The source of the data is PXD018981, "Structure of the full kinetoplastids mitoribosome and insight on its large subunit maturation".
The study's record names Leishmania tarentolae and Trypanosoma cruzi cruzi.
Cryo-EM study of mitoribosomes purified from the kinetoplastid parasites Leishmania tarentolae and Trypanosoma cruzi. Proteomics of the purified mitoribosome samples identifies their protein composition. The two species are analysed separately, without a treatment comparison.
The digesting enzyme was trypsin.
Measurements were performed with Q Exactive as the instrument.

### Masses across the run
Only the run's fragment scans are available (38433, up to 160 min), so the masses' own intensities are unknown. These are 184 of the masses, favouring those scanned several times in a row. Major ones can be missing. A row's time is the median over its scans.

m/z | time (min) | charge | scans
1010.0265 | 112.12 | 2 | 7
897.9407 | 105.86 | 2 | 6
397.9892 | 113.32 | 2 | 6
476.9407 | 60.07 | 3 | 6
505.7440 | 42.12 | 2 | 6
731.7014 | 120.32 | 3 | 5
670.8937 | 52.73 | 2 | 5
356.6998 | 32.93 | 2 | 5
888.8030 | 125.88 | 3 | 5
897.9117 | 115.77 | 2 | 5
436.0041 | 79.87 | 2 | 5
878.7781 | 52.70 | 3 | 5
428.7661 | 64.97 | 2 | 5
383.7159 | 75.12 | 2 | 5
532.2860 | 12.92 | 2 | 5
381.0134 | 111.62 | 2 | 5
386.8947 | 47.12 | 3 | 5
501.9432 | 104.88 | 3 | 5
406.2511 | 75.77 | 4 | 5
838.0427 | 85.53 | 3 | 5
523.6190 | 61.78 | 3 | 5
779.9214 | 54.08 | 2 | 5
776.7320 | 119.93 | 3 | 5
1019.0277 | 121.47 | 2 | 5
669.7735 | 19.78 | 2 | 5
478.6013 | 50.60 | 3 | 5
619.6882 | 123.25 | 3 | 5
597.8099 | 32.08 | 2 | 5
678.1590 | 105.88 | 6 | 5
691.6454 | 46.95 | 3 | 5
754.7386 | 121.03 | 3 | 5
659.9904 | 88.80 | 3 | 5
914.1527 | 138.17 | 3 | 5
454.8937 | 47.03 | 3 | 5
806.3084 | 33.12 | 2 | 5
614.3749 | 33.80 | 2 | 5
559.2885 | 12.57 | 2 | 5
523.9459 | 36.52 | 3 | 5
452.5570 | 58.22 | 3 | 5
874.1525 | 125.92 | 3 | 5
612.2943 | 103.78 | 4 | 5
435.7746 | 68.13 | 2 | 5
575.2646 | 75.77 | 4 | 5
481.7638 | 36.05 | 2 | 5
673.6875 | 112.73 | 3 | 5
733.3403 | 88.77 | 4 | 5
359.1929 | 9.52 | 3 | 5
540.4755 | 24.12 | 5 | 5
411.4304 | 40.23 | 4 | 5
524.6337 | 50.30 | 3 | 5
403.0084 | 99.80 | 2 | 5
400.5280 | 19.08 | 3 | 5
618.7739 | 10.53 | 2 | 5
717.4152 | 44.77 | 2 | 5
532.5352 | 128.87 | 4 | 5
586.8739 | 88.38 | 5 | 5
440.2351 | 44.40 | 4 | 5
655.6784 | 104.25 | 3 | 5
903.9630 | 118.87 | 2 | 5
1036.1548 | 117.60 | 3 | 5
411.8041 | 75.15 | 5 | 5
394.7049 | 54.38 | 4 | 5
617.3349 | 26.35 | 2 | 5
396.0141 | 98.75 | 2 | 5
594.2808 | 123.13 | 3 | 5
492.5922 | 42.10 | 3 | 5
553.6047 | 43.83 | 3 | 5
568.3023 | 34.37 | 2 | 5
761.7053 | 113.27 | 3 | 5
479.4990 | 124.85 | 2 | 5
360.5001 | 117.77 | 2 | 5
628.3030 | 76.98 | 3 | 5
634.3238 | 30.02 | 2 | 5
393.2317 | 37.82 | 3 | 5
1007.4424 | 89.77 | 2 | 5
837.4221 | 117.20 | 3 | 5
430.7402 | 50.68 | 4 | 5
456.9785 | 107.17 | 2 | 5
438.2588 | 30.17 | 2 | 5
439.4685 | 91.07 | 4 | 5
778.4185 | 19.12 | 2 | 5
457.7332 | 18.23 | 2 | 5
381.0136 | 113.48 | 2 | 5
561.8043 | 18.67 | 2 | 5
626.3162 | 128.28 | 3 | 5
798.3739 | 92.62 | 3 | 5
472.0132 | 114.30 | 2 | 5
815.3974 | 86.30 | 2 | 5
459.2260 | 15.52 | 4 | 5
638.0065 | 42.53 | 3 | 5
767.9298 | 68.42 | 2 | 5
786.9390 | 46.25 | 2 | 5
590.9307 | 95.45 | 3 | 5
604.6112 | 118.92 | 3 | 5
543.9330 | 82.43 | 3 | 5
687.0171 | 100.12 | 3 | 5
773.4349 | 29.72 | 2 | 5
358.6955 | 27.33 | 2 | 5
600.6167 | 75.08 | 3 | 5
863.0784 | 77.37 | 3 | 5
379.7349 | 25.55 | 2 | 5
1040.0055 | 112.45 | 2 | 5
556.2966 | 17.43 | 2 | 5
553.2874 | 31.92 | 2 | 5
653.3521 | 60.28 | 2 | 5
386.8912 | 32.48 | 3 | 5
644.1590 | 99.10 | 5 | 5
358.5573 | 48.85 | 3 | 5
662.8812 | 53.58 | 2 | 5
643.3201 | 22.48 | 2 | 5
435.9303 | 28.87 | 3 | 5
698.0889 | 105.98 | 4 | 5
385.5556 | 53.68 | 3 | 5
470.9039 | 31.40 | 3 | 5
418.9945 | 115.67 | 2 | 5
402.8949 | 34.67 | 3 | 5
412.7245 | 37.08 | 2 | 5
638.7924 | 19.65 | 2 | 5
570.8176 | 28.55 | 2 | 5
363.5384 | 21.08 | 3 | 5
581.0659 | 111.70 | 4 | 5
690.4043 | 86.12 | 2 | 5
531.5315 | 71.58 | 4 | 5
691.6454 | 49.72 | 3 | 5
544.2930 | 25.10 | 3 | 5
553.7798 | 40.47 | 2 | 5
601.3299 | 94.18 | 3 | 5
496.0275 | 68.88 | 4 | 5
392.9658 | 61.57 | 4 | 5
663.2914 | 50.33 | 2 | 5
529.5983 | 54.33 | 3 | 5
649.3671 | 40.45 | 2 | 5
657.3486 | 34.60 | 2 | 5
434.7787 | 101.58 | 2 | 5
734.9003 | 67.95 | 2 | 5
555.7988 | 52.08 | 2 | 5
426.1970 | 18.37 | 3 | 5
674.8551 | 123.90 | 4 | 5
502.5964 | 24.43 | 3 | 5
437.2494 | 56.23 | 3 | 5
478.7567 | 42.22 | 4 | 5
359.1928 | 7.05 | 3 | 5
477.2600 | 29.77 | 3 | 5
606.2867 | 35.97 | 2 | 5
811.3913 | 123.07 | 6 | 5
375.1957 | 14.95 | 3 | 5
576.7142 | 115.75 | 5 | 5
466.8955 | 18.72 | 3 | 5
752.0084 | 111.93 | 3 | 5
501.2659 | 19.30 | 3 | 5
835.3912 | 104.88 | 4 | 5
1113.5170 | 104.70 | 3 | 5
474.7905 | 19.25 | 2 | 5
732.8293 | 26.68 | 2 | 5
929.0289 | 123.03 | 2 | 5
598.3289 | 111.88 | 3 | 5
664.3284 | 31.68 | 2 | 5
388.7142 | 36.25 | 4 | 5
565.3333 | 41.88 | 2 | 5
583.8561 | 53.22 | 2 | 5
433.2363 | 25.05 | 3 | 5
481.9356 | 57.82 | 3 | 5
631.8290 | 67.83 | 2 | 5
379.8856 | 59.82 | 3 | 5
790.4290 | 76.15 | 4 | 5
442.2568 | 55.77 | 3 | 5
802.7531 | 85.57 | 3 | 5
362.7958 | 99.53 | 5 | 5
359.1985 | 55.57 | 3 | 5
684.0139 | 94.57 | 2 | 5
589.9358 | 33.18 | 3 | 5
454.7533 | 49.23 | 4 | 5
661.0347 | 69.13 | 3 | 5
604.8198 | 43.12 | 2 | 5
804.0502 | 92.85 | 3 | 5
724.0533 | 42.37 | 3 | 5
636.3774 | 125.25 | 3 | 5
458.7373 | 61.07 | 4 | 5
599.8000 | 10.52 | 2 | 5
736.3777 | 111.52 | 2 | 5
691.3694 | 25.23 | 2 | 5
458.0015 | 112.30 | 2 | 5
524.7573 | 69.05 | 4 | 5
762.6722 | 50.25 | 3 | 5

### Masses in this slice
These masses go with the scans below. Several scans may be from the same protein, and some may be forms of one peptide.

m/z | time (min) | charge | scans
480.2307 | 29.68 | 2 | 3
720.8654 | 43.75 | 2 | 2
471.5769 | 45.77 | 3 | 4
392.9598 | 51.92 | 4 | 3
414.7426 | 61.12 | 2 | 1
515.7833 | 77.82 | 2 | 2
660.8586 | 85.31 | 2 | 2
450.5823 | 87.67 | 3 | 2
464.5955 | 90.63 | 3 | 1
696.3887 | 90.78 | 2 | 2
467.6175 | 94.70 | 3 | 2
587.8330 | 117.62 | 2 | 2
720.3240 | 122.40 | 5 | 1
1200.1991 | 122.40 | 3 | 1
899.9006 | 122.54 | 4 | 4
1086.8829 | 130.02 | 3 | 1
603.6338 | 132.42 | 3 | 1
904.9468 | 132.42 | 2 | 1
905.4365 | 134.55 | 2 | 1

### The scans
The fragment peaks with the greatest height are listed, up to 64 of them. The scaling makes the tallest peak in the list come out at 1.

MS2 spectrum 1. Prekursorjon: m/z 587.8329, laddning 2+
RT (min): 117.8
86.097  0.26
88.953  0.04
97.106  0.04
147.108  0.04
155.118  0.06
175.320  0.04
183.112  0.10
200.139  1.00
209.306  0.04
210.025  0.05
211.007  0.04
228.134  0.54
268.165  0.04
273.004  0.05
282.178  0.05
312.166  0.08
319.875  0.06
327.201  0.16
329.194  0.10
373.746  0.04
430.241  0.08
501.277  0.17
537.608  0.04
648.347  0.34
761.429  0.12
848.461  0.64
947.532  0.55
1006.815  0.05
Interpretation: NIVSLFATPGR
P(correct): 99%
Protein: Large ribosomal subunit protein bL21m (C3747_35g67, A0A2V2V3Z4, Trypanosoma cruzi)
Assignments: 86.10 -> Imm-L/I, 200.14 -> a2+, 228.13 -> b2+, 312.17 -> y3-NH3+, 327.20 -> b3+, 329.19 -> y3+, 430.24 -> y4+, 501.28 -> y5+, 648.35 -> y6+, 761.43 -> y7+, 848.46 -> y8+, 947.53 -> y9+

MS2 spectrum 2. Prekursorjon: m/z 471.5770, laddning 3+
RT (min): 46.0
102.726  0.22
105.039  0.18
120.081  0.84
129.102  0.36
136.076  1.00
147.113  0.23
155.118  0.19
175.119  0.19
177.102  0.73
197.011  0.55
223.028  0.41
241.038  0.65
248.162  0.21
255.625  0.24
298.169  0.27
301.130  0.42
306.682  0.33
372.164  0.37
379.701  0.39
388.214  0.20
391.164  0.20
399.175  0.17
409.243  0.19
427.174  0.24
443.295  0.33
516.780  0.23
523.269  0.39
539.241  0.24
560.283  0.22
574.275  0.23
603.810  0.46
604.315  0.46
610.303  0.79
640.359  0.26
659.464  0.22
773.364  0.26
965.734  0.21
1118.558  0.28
Interpretation: KFHNLYSSTSTK
P(correct): 90%
Protein: Mitochondrial ribosomal protein S18 (LtaPh_3623400, A0A640KWC9, Leishmania tarentolae)
Assignments: 120.08 -> Imm-F, 129.10 -> y1-H2O+, 136.08 -> Imm-Y, 147.11 -> y1+, 248.16 -> y2+, 255.63 -> b4-NH3++, 399.18 -> internal FHN, 523.27 -> y5+, 560.28 -> y10-H2O++, 574.28 -> b10-H2O++, 610.30 -> y6+, 640.36 -> b5+, 773.36 -> y7+

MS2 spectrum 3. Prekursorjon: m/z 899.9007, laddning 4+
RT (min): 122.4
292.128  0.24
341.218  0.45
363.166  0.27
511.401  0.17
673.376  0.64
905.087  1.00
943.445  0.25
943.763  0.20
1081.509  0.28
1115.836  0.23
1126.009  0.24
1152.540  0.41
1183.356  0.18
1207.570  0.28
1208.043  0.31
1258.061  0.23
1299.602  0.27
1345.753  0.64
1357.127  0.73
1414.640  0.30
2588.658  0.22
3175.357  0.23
Interpretation: AYQENYDPTTYSTKHTMEHFAYNWVQTDR
P(correct): 90%
Protein: Mitochondrial ribosomal protein S18 (LtaPh_3623400, A0A640KWC9, Leishmania tarentolae)
Assignments: 292.13 -> internal YQ, 363.17 -> b3+, 905.09 -> y22+++, 943.45 -> y23+++, 1081.51 -> y8+, 1126.01 -> y18++, 1152.54 -> y9+, 1207.57 -> y19++, 1258.06 -> y20++, 1299.60 -> y10+, 1357.13 -> y22++, 1414.64 -> y23++

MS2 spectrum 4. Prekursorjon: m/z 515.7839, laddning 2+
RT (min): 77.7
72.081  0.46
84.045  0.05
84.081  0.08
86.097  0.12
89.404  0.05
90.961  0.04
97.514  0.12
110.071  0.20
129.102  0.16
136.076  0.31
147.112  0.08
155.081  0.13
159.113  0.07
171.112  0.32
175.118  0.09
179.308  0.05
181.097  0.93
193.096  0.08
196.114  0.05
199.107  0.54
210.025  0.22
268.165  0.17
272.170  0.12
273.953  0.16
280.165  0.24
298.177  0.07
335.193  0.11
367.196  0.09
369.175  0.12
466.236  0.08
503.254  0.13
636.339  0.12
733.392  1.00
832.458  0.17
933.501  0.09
Interpretation: PTVPGLMSTK
P(correct): 99%
Protein: Mitochondrial ribosomal protein S18 (LtaPh_3623400, A0A640KWC9, Leishmania tarentolae)
Assignments: 72.08 -> Imm-V, 84.08 -> Imm-K-NH3, 86.10 -> Imm-L/I, 129.10 -> y1-H2O+, 147.11 -> y1+, 155.08 -> internal PG, 171.11 -> a2+, 181.10 -> b2-H2O+, 199.11 -> b2+, 268.17 -> internal PGL, 280.17 -> b3-H2O+, 298.18 -> b3+, 335.19 -> y3+, 367.20 -> y7++, 466.24 -> y4+, 636.34 -> y6+, 733.39 -> y7+, 832.46 -> y8+, 933.50 -> y9+

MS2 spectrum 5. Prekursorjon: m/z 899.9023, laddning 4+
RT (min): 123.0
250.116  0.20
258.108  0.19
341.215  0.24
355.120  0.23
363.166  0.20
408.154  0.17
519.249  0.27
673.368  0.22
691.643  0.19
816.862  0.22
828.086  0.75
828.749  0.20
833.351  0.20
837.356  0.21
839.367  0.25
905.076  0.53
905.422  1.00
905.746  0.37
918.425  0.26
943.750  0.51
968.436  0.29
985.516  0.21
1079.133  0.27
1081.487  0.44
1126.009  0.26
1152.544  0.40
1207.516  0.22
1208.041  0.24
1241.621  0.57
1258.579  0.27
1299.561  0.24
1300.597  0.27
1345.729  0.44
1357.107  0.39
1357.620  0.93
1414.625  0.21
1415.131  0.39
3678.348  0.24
The same precursor as scan 3. Recurring here: that scan's b3+, y8+, y9+, y18++, y22++, y22+++ and y23++.
Interpretation: AYQENYDPTTYSTKHTMEHFAYNWVQTDR
P(correct): 90%
Protein: Mitochondrial ribosomal protein S18 (LtaPh_3623400, A0A640KWC9, Leishmania tarentolae)
Assignments: 363.17 -> b3+, 519.25 -> y4+, 839.37 -> b21+++, 905.08 -> y22+++, 918.43 -> y7+, 1081.49 -> y8+, 1126.01 -> y18++, 1152.54 -> y9+, 1207.52 -> y19++, 1299.56 -> y21-H2O++, 1357.11 -> y22++, 1357.62 -> y22++ 13C, 1414.63 -> y23++, 1415.13 -> y23++ 13C

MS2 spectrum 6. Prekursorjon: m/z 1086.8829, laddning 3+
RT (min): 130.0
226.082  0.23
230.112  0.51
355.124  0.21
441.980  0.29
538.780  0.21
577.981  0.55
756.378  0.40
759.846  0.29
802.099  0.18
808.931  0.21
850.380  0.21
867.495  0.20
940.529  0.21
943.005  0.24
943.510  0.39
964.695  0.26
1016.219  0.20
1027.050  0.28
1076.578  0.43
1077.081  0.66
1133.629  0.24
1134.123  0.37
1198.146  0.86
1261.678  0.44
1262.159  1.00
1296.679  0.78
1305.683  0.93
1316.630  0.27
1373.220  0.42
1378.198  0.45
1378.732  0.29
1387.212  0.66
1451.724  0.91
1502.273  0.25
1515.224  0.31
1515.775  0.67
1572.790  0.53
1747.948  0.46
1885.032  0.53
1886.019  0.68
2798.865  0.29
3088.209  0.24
Interpretation: TSPQWRPPQVSVASLIHPAVNQQSYEQNP
P(correct): 90%
Protein: Pentacotripeptide-repeat region of PRORP domain-containing protein (ECC02_001098, A0A7J6YGQ1, Trypanosoma cruzi)
Assignments: 230.11 -> y2+, 756.38 -> b6+, 808.93 -> b15-H2O++, 943.01 -> b17++, 943.51 -> b17++ 13C, 1027.05 -> b19++, 1076.58 -> b20++, 1077.08 -> b20++ 13C, 1133.63 -> b21++, 1134.12 -> b21++ 13C, 1261.68 -> b23++, 1296.68 -> b24-NH3++, 1378.20 -> b25-NH3++, 1747.95 -> b16+, 1885.03 -> b17+

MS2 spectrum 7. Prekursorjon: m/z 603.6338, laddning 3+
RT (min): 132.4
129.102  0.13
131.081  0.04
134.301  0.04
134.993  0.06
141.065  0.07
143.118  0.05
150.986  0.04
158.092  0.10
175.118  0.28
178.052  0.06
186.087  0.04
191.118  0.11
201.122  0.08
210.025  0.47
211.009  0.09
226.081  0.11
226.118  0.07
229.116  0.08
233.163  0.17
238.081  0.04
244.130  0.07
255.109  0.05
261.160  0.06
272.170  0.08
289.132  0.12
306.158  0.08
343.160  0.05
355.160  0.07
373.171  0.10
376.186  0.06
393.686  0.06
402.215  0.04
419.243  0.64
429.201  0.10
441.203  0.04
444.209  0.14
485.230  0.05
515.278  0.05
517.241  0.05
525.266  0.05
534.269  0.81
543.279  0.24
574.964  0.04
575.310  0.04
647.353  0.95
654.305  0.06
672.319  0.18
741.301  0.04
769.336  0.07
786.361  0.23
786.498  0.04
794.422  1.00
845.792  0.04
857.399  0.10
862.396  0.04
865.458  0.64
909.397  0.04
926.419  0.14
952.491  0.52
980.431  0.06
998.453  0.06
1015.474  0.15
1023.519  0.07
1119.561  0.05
Interpretation: DKEAVENASAFLDLMR
P(correct): 99%
Protein: Large ribosomal subunit protein bL21m (C3747_35g67, A0A2V2V3Z4, Trypanosoma cruzi)
Assignments: 158.09 -> y1-NH3+, 175.12 -> y1+, 186.09 -> internal NA, 201.12 -> internal VE-CO, 226.12 -> b2-H2O+, 229.12 -> internal VE, 233.16 -> internal FL-CO, 244.13 -> b2+, 261.16 -> internal FL, 289.13 -> y2-NH3+, 306.16 -> y2+, 343.16 -> internal VEN, 355.16 -> b3-H2O+, 373.17 -> b3+, 376.19 -> internal FLD, 393.69 -> b7++, 402.22 -> y3-NH3+, 419.24 -> y3+, 429.20 -> b8++, 444.21 -> b4+, 515.28 -> a5+, 517.24 -> y4-NH3+, 525.27 -> b5-H2O+, 534.27 -> y4+, 543.28 -> b5+, 647.35 -> y5+, 654.31 -> b6-H2O+, 672.32 -> b6+, 769.34 -> b7-NH3+, 786.36 -> b7+, 794.42 -> y6+, 857.40 -> b8+, 865.46 -> y7+, 926.42 -> b9-H2O+, 952.49 -> y8+, 1015.47 -> b10+, 1023.52 -> y9+, 1119.56 -> y10-H2O+

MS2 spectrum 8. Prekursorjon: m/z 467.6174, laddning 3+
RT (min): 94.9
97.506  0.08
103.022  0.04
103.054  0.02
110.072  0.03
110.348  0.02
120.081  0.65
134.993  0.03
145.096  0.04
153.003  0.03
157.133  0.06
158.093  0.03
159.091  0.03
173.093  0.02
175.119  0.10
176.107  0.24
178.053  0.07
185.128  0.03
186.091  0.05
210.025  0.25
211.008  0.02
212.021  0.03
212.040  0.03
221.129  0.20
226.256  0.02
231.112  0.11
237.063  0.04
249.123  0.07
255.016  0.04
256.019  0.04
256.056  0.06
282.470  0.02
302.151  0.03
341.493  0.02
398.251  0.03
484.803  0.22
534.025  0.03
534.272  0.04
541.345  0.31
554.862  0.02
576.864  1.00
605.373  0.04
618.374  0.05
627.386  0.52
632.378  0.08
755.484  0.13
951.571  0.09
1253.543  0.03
Interpretation: FTAIGRPLLTGVR
P(correct): 99%
Protein: Large ribosomal subunit protein bL21m (C3747_35g67, A0A2V2V3Z4, Trypanosoma cruzi)
Assignments: 120.08 -> Imm-F, 145.10 -> internal TA-CO, 157.13 -> internal AI-CO, 158.09 -> y1-NH3+, 173.09 -> internal TA, 175.12 -> y1+, 185.13 -> internal AI, 221.13 -> a2+, 231.11 -> b2-H2O+, 249.12 -> b2+, 302.15 -> b3-H2O+, 398.25 -> internal AIGR, 484.80 -> y9++, 541.35 -> y10++, 576.86 -> y11++, 627.39 -> y12++, 755.48 -> y7+, 951.57 -> b9-H2O+

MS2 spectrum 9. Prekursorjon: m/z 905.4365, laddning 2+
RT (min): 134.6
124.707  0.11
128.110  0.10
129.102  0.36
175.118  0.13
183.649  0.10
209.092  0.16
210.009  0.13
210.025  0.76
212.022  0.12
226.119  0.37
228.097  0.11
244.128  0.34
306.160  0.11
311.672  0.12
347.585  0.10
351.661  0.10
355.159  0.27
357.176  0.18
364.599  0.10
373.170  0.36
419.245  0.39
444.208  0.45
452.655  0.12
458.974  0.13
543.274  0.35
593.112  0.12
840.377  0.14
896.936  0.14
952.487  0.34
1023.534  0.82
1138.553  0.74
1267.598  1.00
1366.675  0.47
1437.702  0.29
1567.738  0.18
Relative to scan 7, this peptide measures about 0.98 Da heavier. Recurring here: scan 7's b3+, b4+, b5+, y1+, y2+, y3+, y8+ and y9+.
Interpretation: DKEAVEN(deam)ASAFLDLMR
P(correct): 99%
Protein: Large ribosomal subunit protein bL21m (C3747_35g67, A0A2V2V3Z4, Trypanosoma cruzi)
Assignments: 175.12 -> y1+, 226.12 -> b2-H2O+, 244.13 -> b2+, 306.16 -> y2+, 355.16 -> b3-H2O+, 373.17 -> b3+, 419.25 -> y3+, 444.21 -> b4+, 543.27 -> b5+, 840.38 -> b8-H2O+, 896.94 -> precursor-NH3++, 952.49 -> y8+, 1023.53 -> y9+, 1138.55 -> y10+, 1267.60 -> y11+, 1366.68 -> y12+, 1437.70 -> y13+

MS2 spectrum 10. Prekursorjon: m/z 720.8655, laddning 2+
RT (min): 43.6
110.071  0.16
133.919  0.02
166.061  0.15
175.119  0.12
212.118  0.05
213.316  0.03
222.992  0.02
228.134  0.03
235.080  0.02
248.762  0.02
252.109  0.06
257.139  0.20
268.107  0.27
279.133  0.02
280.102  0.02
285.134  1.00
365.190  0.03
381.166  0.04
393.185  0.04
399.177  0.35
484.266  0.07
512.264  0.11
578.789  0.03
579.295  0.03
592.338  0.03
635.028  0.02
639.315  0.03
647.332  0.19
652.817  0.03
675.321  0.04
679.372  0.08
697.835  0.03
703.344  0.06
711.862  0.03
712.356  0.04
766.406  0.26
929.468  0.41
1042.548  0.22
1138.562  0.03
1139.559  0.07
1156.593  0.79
Interpretation: FHNLYSSTSTKR
P(correct): 99%
Protein: Mitochondrial ribosomal protein S18 (LtaPh_3623400, A0A640KWC9, Leishmania tarentolae)
Assignments: 110.07 -> Imm-H, 175.12 -> y1+, 228.13 -> internal NL, 252.11 -> internal HN, 257.14 -> a2+, 285.13 -> b2+, 365.19 -> internal HNL, 381.17 -> b3-H2O+, 399.18 -> b3+, 484.27 -> a4+, 512.26 -> b4+, 592.34 -> y5+, 647.33 -> y11++, 675.32 -> b5+, 679.37 -> y6+, 711.86 -> precursor-H2O++, 712.36 -> precursor-NH3++, 766.41 -> y7+, 929.47 -> y8+, 1042.55 -> y9+, 1139.56 -> y10-NH3+, 1156.59 -> y10+

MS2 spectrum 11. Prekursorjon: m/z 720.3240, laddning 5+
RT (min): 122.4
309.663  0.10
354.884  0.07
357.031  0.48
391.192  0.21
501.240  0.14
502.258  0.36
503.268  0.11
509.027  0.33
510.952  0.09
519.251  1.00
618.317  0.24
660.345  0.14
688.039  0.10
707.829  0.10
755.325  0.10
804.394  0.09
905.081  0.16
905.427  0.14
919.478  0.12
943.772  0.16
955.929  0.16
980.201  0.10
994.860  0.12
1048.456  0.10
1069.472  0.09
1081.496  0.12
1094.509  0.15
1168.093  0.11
Interpretation: AYQENYDPTTYSTKHTMEHFAYNWVQTDR as its M+1 isotope
P(correct): 60%
Lower-ranked matches: anything else - 40%
Protein: Mitochondrial ribosomal protein S18 (LtaPh_3623400, A0A640KWC9, Leishmania tarentolae), if the peptide is right
Assignments: 309.66 -> y5++, 391.19 -> y3+, 501.24 -> y4-H2O+, 519.25 -> y4+, 618.32 -> y5+, 804.39 -> y6+, 905.08 -> y22+++, 1069.47 -> b26+++, 1081.50 -> y8+

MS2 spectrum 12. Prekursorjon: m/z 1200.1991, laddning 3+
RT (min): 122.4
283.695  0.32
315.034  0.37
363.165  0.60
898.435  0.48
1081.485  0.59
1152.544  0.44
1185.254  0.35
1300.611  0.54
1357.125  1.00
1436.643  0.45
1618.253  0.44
Interpretation: AYQENYDPTTYSTKHTMEHFAYNWVQTDR as its M+2 isotope
P(correct): 50%
Lower-ranked matches: AYQEN(deam)YDPTTYSTKHTMEHFAYNWVQTDR as its M+1 isotope - 5%; anything else - 45%
Either deamidation, or the instrument picked a heavier isotope.
Protein: Mitochondrial ribosomal protein S18 (LtaPh_3623400, A0A640KWC9, Leishmania tarentolae), if the peptide is right
Assignments, taking the likeliest candidate: 363.17 -> b3+, 1081.49 -> y8+, 1152.54 -> y9+, 1357.13 -> y22++, 1436.64 -> y11+

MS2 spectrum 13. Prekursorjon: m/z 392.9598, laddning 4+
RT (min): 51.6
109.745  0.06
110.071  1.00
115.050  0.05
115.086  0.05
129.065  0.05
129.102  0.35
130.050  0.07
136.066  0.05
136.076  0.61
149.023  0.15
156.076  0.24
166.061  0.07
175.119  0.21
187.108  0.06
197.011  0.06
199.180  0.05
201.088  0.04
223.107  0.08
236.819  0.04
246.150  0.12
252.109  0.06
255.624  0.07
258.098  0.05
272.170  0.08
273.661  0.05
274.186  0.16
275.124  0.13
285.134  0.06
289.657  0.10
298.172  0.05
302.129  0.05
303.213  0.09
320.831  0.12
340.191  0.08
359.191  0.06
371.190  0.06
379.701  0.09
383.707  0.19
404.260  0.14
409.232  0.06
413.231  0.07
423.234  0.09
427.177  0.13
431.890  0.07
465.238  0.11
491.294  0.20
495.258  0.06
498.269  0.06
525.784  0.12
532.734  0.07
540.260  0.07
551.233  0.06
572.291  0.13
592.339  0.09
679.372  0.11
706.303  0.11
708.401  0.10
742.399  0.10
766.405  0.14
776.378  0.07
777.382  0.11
Relative to scan 10, the neutral mass is about 128.09 Da heavier. The peaks in common include that scan's y1+, y5+, y6+ and y7+. Shifted by that mass: that scan's b2+ to 413.23 (b3+ here).
Interpretation: KFHNLYSSTSTKR
P(correct): 99%
Protein: Mitochondrial ribosomal protein S18 (LtaPh_3623400, A0A640KWC9, Leishmania tarentolae)
Assignments: 110.07 -> Imm-H, 136.08 -> Imm-Y, 175.12 -> y1+, 246.15 -> y4++, 252.11 -> internal HN, 255.62 -> b4-NH3++, 285.13 -> internal FH, 303.21 -> y2+, 340.19 -> y6++, 383.71 -> y7++, 404.26 -> y3+, 413.23 -> b3+, 431.89 -> y11+++, 465.24 -> y8++, 491.29 -> y4+, 592.34 -> y5+, 679.37 -> y6+, 766.41 -> y7+

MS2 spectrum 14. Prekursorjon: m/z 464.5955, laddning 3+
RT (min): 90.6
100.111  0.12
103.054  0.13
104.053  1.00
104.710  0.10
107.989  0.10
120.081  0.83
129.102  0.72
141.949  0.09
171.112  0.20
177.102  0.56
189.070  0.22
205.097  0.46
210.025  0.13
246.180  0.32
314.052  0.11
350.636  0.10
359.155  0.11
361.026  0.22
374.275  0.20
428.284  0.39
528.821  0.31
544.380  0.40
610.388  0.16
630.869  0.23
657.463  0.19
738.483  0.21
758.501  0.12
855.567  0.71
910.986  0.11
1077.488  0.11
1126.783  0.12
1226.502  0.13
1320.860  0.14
Interpretation: MGFSNPTLGIKKV
P(correct): 99%
Protein: Mitochondrial ribosomal protein S18 (LtaPh_3623400, A0A640KWC9, Leishmania tarentolae)
Assignments: 104.05 -> Imm-M, 120.08 -> Imm-F, 171.11 -> internal LG, 177.10 -> internal GF-CO, 189.07 -> b2+, 205.10 -> internal GF, 246.18 -> y2+, 374.28 -> y3+, 428.28 -> y8++, 528.82 -> y10++, 544.38 -> y5+, 610.39 -> internal PTLGIK, 630.87 -> y12++, 657.46 -> y6+, 758.50 -> y7+, 855.57 -> y8+

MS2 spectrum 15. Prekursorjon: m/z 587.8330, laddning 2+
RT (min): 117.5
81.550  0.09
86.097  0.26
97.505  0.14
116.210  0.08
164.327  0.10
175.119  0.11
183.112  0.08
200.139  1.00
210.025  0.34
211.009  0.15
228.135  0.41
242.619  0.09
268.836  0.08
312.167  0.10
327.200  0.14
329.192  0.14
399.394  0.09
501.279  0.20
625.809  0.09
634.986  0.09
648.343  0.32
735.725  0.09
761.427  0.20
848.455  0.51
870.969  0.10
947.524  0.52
Same precursor as scan 1 and at about the same time. The peaks in common include that scan's b2+, b3+, y3+, y5+, y6+, y7+, y8+ and y9+.
Interpretation: NIVSLFATPGR
P(correct): 99%
Protein: Large ribosomal subunit protein bL21m (C3747_35g67, A0A2V2V3Z4, Trypanosoma cruzi)
Assignments: 86.10 -> Imm-L/I, 175.12 -> y1+, 200.14 -> a2+, 228.14 -> b2+, 312.17 -> y3-NH3+, 327.20 -> b3+, 329.19 -> y3+, 501.28 -> y5+, 648.34 -> y6+, 761.43 -> y7+, 848.46 -> y8+, 947.52 -> y9+

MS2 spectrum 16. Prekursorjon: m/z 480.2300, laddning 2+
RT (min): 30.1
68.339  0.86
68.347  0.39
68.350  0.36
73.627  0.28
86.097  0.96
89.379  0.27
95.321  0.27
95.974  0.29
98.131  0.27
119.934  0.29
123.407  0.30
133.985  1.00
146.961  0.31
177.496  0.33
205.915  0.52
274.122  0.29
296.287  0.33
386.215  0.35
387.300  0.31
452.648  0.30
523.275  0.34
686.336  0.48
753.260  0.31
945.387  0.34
Interpretation: LC(cam)YHNPR
P(correct): 95%
Protein: Pentacotripeptide-repeat region of PRORP domain-containing protein (ECC02_001098, A0A7J6YGQ1, Trypanosoma cruzi)
Assignments: 86.10 -> Imm-L/I, 274.12 -> b2+, 386.22 -> y3+, 523.28 -> y4+, 686.34 -> y5+

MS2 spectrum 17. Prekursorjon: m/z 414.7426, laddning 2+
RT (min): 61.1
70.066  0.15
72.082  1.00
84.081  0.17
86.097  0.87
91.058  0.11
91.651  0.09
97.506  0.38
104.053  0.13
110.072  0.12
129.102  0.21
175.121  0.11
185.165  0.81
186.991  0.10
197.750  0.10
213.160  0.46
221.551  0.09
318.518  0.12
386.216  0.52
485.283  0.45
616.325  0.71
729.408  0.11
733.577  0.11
Interpretation: VLMVGGPR
P(correct): 99%
Protein: Large ribosomal subunit protein bL21m (C3747_35g67, A0A2V2V3Z4, Trypanosoma cruzi)
Assignments: 70.07 -> Imm-P, 72.08 -> Imm-V, 86.10 -> Imm-L/I, 104.05 -> Imm-M, 175.12 -> y1+, 185.17 -> a2+, 213.16 -> b2+, 386.22 -> y4+, 485.28 -> y5+, 616.33 -> y6+, 729.41 -> y7+

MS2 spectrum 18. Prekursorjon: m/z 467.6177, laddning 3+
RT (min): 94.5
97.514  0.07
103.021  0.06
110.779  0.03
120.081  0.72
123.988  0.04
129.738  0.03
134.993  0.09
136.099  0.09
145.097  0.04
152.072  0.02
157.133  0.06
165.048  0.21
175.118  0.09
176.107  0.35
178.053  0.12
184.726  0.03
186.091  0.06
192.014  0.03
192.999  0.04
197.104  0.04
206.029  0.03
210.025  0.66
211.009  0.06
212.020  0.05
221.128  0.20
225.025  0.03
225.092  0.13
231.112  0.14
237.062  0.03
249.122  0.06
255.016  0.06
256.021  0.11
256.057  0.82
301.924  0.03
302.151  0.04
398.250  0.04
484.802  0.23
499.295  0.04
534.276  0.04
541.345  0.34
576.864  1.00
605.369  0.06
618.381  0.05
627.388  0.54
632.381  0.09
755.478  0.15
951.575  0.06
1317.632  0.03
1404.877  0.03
Same precursor as scan 8 and at about the same time. The peaks in common include scan 8's b2+, y1+, y7+, y9++, y10++, y11++ and y12++.
Interpretation: FTAIGRPLLTGVR
P(correct): 99%
Protein: Large ribosomal subunit protein bL21m (C3747_35g67, A0A2V2V3Z4, Trypanosoma cruzi)
Assignments: 120.08 -> Imm-F, 175.12 -> y1+, 221.13 -> a2+, 231.11 -> b2-H2O+, 249.12 -> b2+, 302.15 -> b3-H2O+, 398.25 -> internal AIGR, 484.80 -> y9++, 541.35 -> y10++, 576.86 -> y11++, 618.38 -> y12-H2O++, 627.39 -> y12++, 755.48 -> y7+, 951.58 -> b9-H2O+

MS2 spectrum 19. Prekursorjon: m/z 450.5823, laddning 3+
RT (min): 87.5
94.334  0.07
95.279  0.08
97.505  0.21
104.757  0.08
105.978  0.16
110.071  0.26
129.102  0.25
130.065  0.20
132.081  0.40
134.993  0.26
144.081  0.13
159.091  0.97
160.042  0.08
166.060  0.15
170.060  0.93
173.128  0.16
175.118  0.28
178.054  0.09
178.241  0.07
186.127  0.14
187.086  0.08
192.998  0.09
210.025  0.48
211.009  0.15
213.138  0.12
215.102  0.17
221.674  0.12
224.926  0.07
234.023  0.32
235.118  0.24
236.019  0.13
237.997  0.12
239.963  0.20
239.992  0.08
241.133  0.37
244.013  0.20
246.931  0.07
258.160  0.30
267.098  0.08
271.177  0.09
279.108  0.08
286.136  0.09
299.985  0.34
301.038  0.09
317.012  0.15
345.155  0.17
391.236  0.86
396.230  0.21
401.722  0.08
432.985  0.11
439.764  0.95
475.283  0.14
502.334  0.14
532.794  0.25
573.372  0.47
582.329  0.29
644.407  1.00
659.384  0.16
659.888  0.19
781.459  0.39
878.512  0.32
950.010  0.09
Interpretation: WVDAPHAATILR
P(correct): 99%
Protein: Large ribosomal subunit protein bL21m (C3747_35g67, A0A2V2V3Z4, Trypanosoma cruzi)
Assignments: 110.07 -> Imm-H, 159.09 -> Imm-W, 175.12 -> y1+, 215.10 -> internal VD, 235.12 -> internal PH, 258.16 -> a2+, 271.18 -> y2-NH3+, 391.24 -> y7++, 439.76 -> y8++, 475.28 -> y9++, 502.33 -> y4+, 532.79 -> y10++, 573.37 -> y5+, 582.33 -> y11++, 644.41 -> y6+, 781.46 -> y7+, 878.51 -> y8+

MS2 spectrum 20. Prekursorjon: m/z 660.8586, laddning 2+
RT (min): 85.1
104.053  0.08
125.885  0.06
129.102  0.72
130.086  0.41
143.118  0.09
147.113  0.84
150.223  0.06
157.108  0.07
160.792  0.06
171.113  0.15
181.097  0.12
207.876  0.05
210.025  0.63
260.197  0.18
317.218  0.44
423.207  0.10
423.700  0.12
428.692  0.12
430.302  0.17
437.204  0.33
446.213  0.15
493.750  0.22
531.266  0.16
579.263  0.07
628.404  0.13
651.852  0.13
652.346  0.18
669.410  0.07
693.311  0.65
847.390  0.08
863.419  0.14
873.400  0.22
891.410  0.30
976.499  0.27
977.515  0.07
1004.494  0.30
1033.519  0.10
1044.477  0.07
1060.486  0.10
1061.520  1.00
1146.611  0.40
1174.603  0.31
Interpretation: RMGFSNPTLGIK
P(correct): 99%
Protein: Mitochondrial ribosomal protein S18 (LtaPh_3623400, A0A640KWC9, Leishmania tarentolae)
Assignments: 104.05 -> Imm-M, 129.10 -> y1-H2O+, 130.09 -> y1-NH3+, 143.12 -> internal LG-CO, 147.11 -> y1+, 171.11 -> internal LG, 260.20 -> y2+, 317.22 -> y3+, 430.30 -> y4+, 437.20 -> b8-H2O++, 446.21 -> b8++, 493.75 -> b9-H2O++, 531.27 -> b10++, 579.26 -> b5+, 628.40 -> y6+, 651.85 -> precursor-H2O++, 652.35 -> precursor-NH3++, 693.31 -> b6+, 863.42 -> a8+, 873.40 -> b8-H2O+, 891.41 -> b8+, 976.50 -> a9+, 1004.49 -> b9+, 1033.52 -> a10+, 1044.48 -> b10-NH3+, 1061.52 -> b10+, 1146.61 -> y11-H2O+, 1174.60 -> b11+

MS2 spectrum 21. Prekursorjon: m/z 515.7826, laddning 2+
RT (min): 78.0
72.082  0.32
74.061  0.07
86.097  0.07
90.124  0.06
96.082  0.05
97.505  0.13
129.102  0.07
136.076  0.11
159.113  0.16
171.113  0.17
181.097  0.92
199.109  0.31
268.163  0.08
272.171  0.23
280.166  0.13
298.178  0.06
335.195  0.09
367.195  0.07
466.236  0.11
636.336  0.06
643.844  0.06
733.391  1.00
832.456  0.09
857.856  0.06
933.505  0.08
Same precursor as scan 4 and at about the same time. Shared peaks include that scan's b3+, y3+, y4+, y6+, y7+, y7++, y8+ and y9+.
Interpretation: PTVPGLMSTK
P(correct): 99%
Protein: Mitochondrial ribosomal protein S18 (LtaPh_3623400, A0A640KWC9, Leishmania tarentolae)
Assignments: 72.08 -> Imm-V, 74.06 -> Imm-T, 86.10 -> Imm-L/I, 129.10 -> y1-H2O+, 171.11 -> a2+, 181.10 -> b2-H2O+, 199.11 -> b2+, 268.16 -> internal PGL, 280.17 -> b3-H2O+, 298.18 -> b3+, 335.20 -> y3+, 367.20 -> y7++, 466.24 -> y4+, 636.34 -> y6+, 733.39 -> y7+, 832.46 -> y8+, 933.51 -> y9+

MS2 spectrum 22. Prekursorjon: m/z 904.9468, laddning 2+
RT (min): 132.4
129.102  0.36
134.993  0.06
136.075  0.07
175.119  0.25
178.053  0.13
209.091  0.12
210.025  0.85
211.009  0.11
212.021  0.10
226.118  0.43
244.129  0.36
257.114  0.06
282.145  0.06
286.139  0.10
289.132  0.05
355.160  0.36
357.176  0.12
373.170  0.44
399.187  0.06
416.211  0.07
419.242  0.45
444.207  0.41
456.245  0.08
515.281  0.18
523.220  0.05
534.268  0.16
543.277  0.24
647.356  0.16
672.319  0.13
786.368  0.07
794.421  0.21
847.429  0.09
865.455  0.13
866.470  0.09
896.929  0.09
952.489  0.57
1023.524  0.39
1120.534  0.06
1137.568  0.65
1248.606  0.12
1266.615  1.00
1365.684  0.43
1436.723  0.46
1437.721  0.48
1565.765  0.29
Same neutral mass as scan 7, in a different charge state and at about the same time. The peaks in common include scan 7's y1+, y3+, y4+, y5+, y6+, y7+, y8+ and y9+.
Interpretation: DKEAVENASAFLDLMR
P(correct): 99%
Protein: Large ribosomal subunit protein bL21m (C3747_35g67, A0A2V2V3Z4, Trypanosoma cruzi)
Assignments: 175.12 -> y1+, 226.12 -> b2-H2O+, 244.13 -> b2+, 289.13 -> y2-NH3+, 355.16 -> b3-H2O+, 373.17 -> b3+, 416.21 -> a4+, 419.24 -> y3+, 444.21 -> b4+, 515.28 -> a5+, 534.27 -> y4+, 543.28 -> b5+, 647.36 -> y5+, 672.32 -> b6+, 786.37 -> b7+, 794.42 -> y6+, 847.43 -> y15++, 865.46 -> y7+, 952.49 -> y8+, 1023.52 -> y9+, 1120.53 -> y10-NH3+, 1137.57 -> y10+, 1248.61 -> y11-H2O+, 1266.62 -> y11+, 1365.68 -> y12+, 1436.72 -> y13+, 1437.72 -> y13+ 13C, 1565.77 -> y14+

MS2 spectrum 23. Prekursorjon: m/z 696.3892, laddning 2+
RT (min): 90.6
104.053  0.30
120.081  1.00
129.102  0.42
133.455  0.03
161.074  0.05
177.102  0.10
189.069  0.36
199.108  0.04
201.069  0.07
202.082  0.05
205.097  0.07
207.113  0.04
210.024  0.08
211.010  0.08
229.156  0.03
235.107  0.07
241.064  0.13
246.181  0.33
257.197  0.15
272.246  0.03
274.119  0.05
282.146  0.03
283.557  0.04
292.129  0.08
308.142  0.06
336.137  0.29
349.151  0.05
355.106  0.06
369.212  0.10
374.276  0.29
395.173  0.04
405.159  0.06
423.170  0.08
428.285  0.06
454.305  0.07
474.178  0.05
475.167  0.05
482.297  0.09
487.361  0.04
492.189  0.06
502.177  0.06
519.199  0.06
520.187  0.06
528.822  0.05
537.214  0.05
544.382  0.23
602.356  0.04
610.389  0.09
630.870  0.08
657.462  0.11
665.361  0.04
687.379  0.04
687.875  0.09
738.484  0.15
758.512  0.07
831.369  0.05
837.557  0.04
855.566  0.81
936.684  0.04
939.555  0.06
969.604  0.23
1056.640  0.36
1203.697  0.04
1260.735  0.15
Same neutral mass as scan 14, at another charge and at about the same time. Shared peaks include scan 14's y3+, y5+, y6+, y7+, y8+, y8++, y10++ and y12++.
Interpretation: MGFSNPTLGIKKV
P(correct): 99%
Protein: Mitochondrial ribosomal protein S18 (LtaPh_3623400, A0A640KWC9, Leishmania tarentolae)
Assignments: 104.05 -> Imm-M, 120.08 -> Imm-F, 161.07 -> a2+, 177.10 -> internal GF-CO, 189.07 -> b2+, 199.11 -> internal PT, 202.08 -> internal SN, 205.10 -> internal GF, 207.11 -> internal FS-CO, 229.16 -> y2-NH3+, 235.11 -> internal FS, 246.18 -> y2+, 257.20 -> internal KK, 274.12 -> internal GFS-H2O, 292.13 -> internal GFS, 308.14 -> a3+, 336.14 -> b3+, 349.15 -> internal FSN, 369.21 -> internal PTLG, 374.28 -> y3+, 395.17 -> a4+, 405.16 -> b4-H2O+, 423.17 -> b4+, 428.29 -> y8++, 482.30 -> internal PTLGI, 487.36 -> y4+, 519.20 -> b5-H2O+, 520.19 -> b5-NH3+, 528.82 -> y10++, 537.21 -> b5+, 544.38 -> y5+, 602.36 -> y11++, 610.39 -> internal PTLGIK, 630.87 -> y12++, 657.46 -> y6+, 687.38 -> precursor-H2O++, 687.88 -> precursor-NH3++, 758.51 -> y7+, 831.37 -> b8-NH3+, 837.56 -> y8-H2O+, 855.57 -> y8+, 969.60 -> y9+, 1056.64 -> y10+, 1203.70 -> y11+, 1260.74 -> y12+

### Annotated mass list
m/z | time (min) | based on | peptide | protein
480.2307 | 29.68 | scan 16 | LC(cam)YHNPR | Pentacotripeptide-repeat region of PRORP domain-containing protein (A0A7J6YGQ1)
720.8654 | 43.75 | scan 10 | FHNLYSSTSTKR | Mitochondrial ribosomal protein S18 (A0A640KWC9)
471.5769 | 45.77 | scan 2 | KFHNLYSSTSTK | Mitochondrial ribosomal protein S18 (A0A640KWC9)
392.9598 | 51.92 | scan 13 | KFHNLYSSTSTKR | Mitochondrial ribosomal protein S18 (A0A640KWC9)
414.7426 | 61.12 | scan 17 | VLMVGGPR | Large ribosomal subunit protein bL21m (A0A2V2V3Z4)
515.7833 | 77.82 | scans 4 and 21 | PTVPGLMSTK | Mitochondrial ribosomal protein S18 (A0A640KWC9)
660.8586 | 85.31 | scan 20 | RMGFSNPTLGIK | Mitochondrial ribosomal protein S18 (A0A640KWC9)
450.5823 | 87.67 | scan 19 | WVDAPHAATILR | Large ribosomal subunit protein bL21m (A0A2V2V3Z4)
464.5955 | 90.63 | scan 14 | MGFSNPTLGIKKV | Mitochondrial ribosomal protein S18 (A0A640KWC9)
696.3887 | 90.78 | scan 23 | MGFSNPTLGIKKV | Mitochondrial ribosomal protein S18 (A0A640KWC9)
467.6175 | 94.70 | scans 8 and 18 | FTAIGRPLLTGVR | Large ribosomal subunit protein bL21m (A0A2V2V3Z4)
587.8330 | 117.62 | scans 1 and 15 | NIVSLFATPGR | Large ribosomal subunit protein bL21m (A0A2V2V3Z4)
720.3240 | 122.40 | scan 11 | AYQENYDPTTYSTKHTMEHFAYNWVQTDR as its M+1 isotope (uncertain) | Mitochondrial ribosomal protein S18 (A0A640KWC9), if the peptide is right
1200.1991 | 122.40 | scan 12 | AYQENYDPTTYSTKHTMEHFAYNWVQTDR as its M+2 isotope (uncertain) | Mitochondrial ribosomal protein S18 (A0A640KWC9), if the peptide is right
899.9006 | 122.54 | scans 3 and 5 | AYQENYDPTTYSTKHTMEHFAYNWVQTDR | Mitochondrial ribosomal protein S18 (A0A640KWC9)
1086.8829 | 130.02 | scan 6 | TSPQWRPPQVSVASLIHPAVNQQSYEQNP | Pentacotripeptide-repeat region of PRORP domain-containing protein (A0A7J6YGQ1)
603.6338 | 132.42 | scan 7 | DKEAVENASAFLDLMR | Large ribosomal subunit protein bL21m (A0A2V2V3Z4)
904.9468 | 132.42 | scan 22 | DKEAVENASAFLDLMR | Large ribosomal subunit protein bL21m (A0A2V2V3Z4)
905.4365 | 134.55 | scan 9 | DKEAVEN(deam)ASAFLDLMR | Large ribosomal subunit protein bL21m (A0A2V2V3Z4)

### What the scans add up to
- Scans 1, 7, 8, 9, 15, 17, 18, 19 and 22: 5 peptides of Large ribosomal subunit protein bL21m (C3747_35g67, A0A2V2V3Z4, Trypanosoma cruzi). These scans cover residues 60-80, 93-103, 108-119 and 167-182 of its 182 residues.
- Scans 2, 3, 4, 5, 10, 13, 14, 20, 21 and 23: 7 peptides of Mitochondrial ribosomal protein S18 (LtaPh_3623400, A0A640KWC9, Leishmania tarentolae). These scans cover residues 194-222, 286-295 and 300-325 of its 325 residues. Scans 11 and 12 may belong here too.
- Scans 6 and 16: 2 peptides of Pentacotripeptide-repeat region of PRORP domain-containing protein (ECC02_001098, A0A7J6YGQ1, Trypanosoma cruzi). These scans cover residues 966-1001 of its 1001 residues.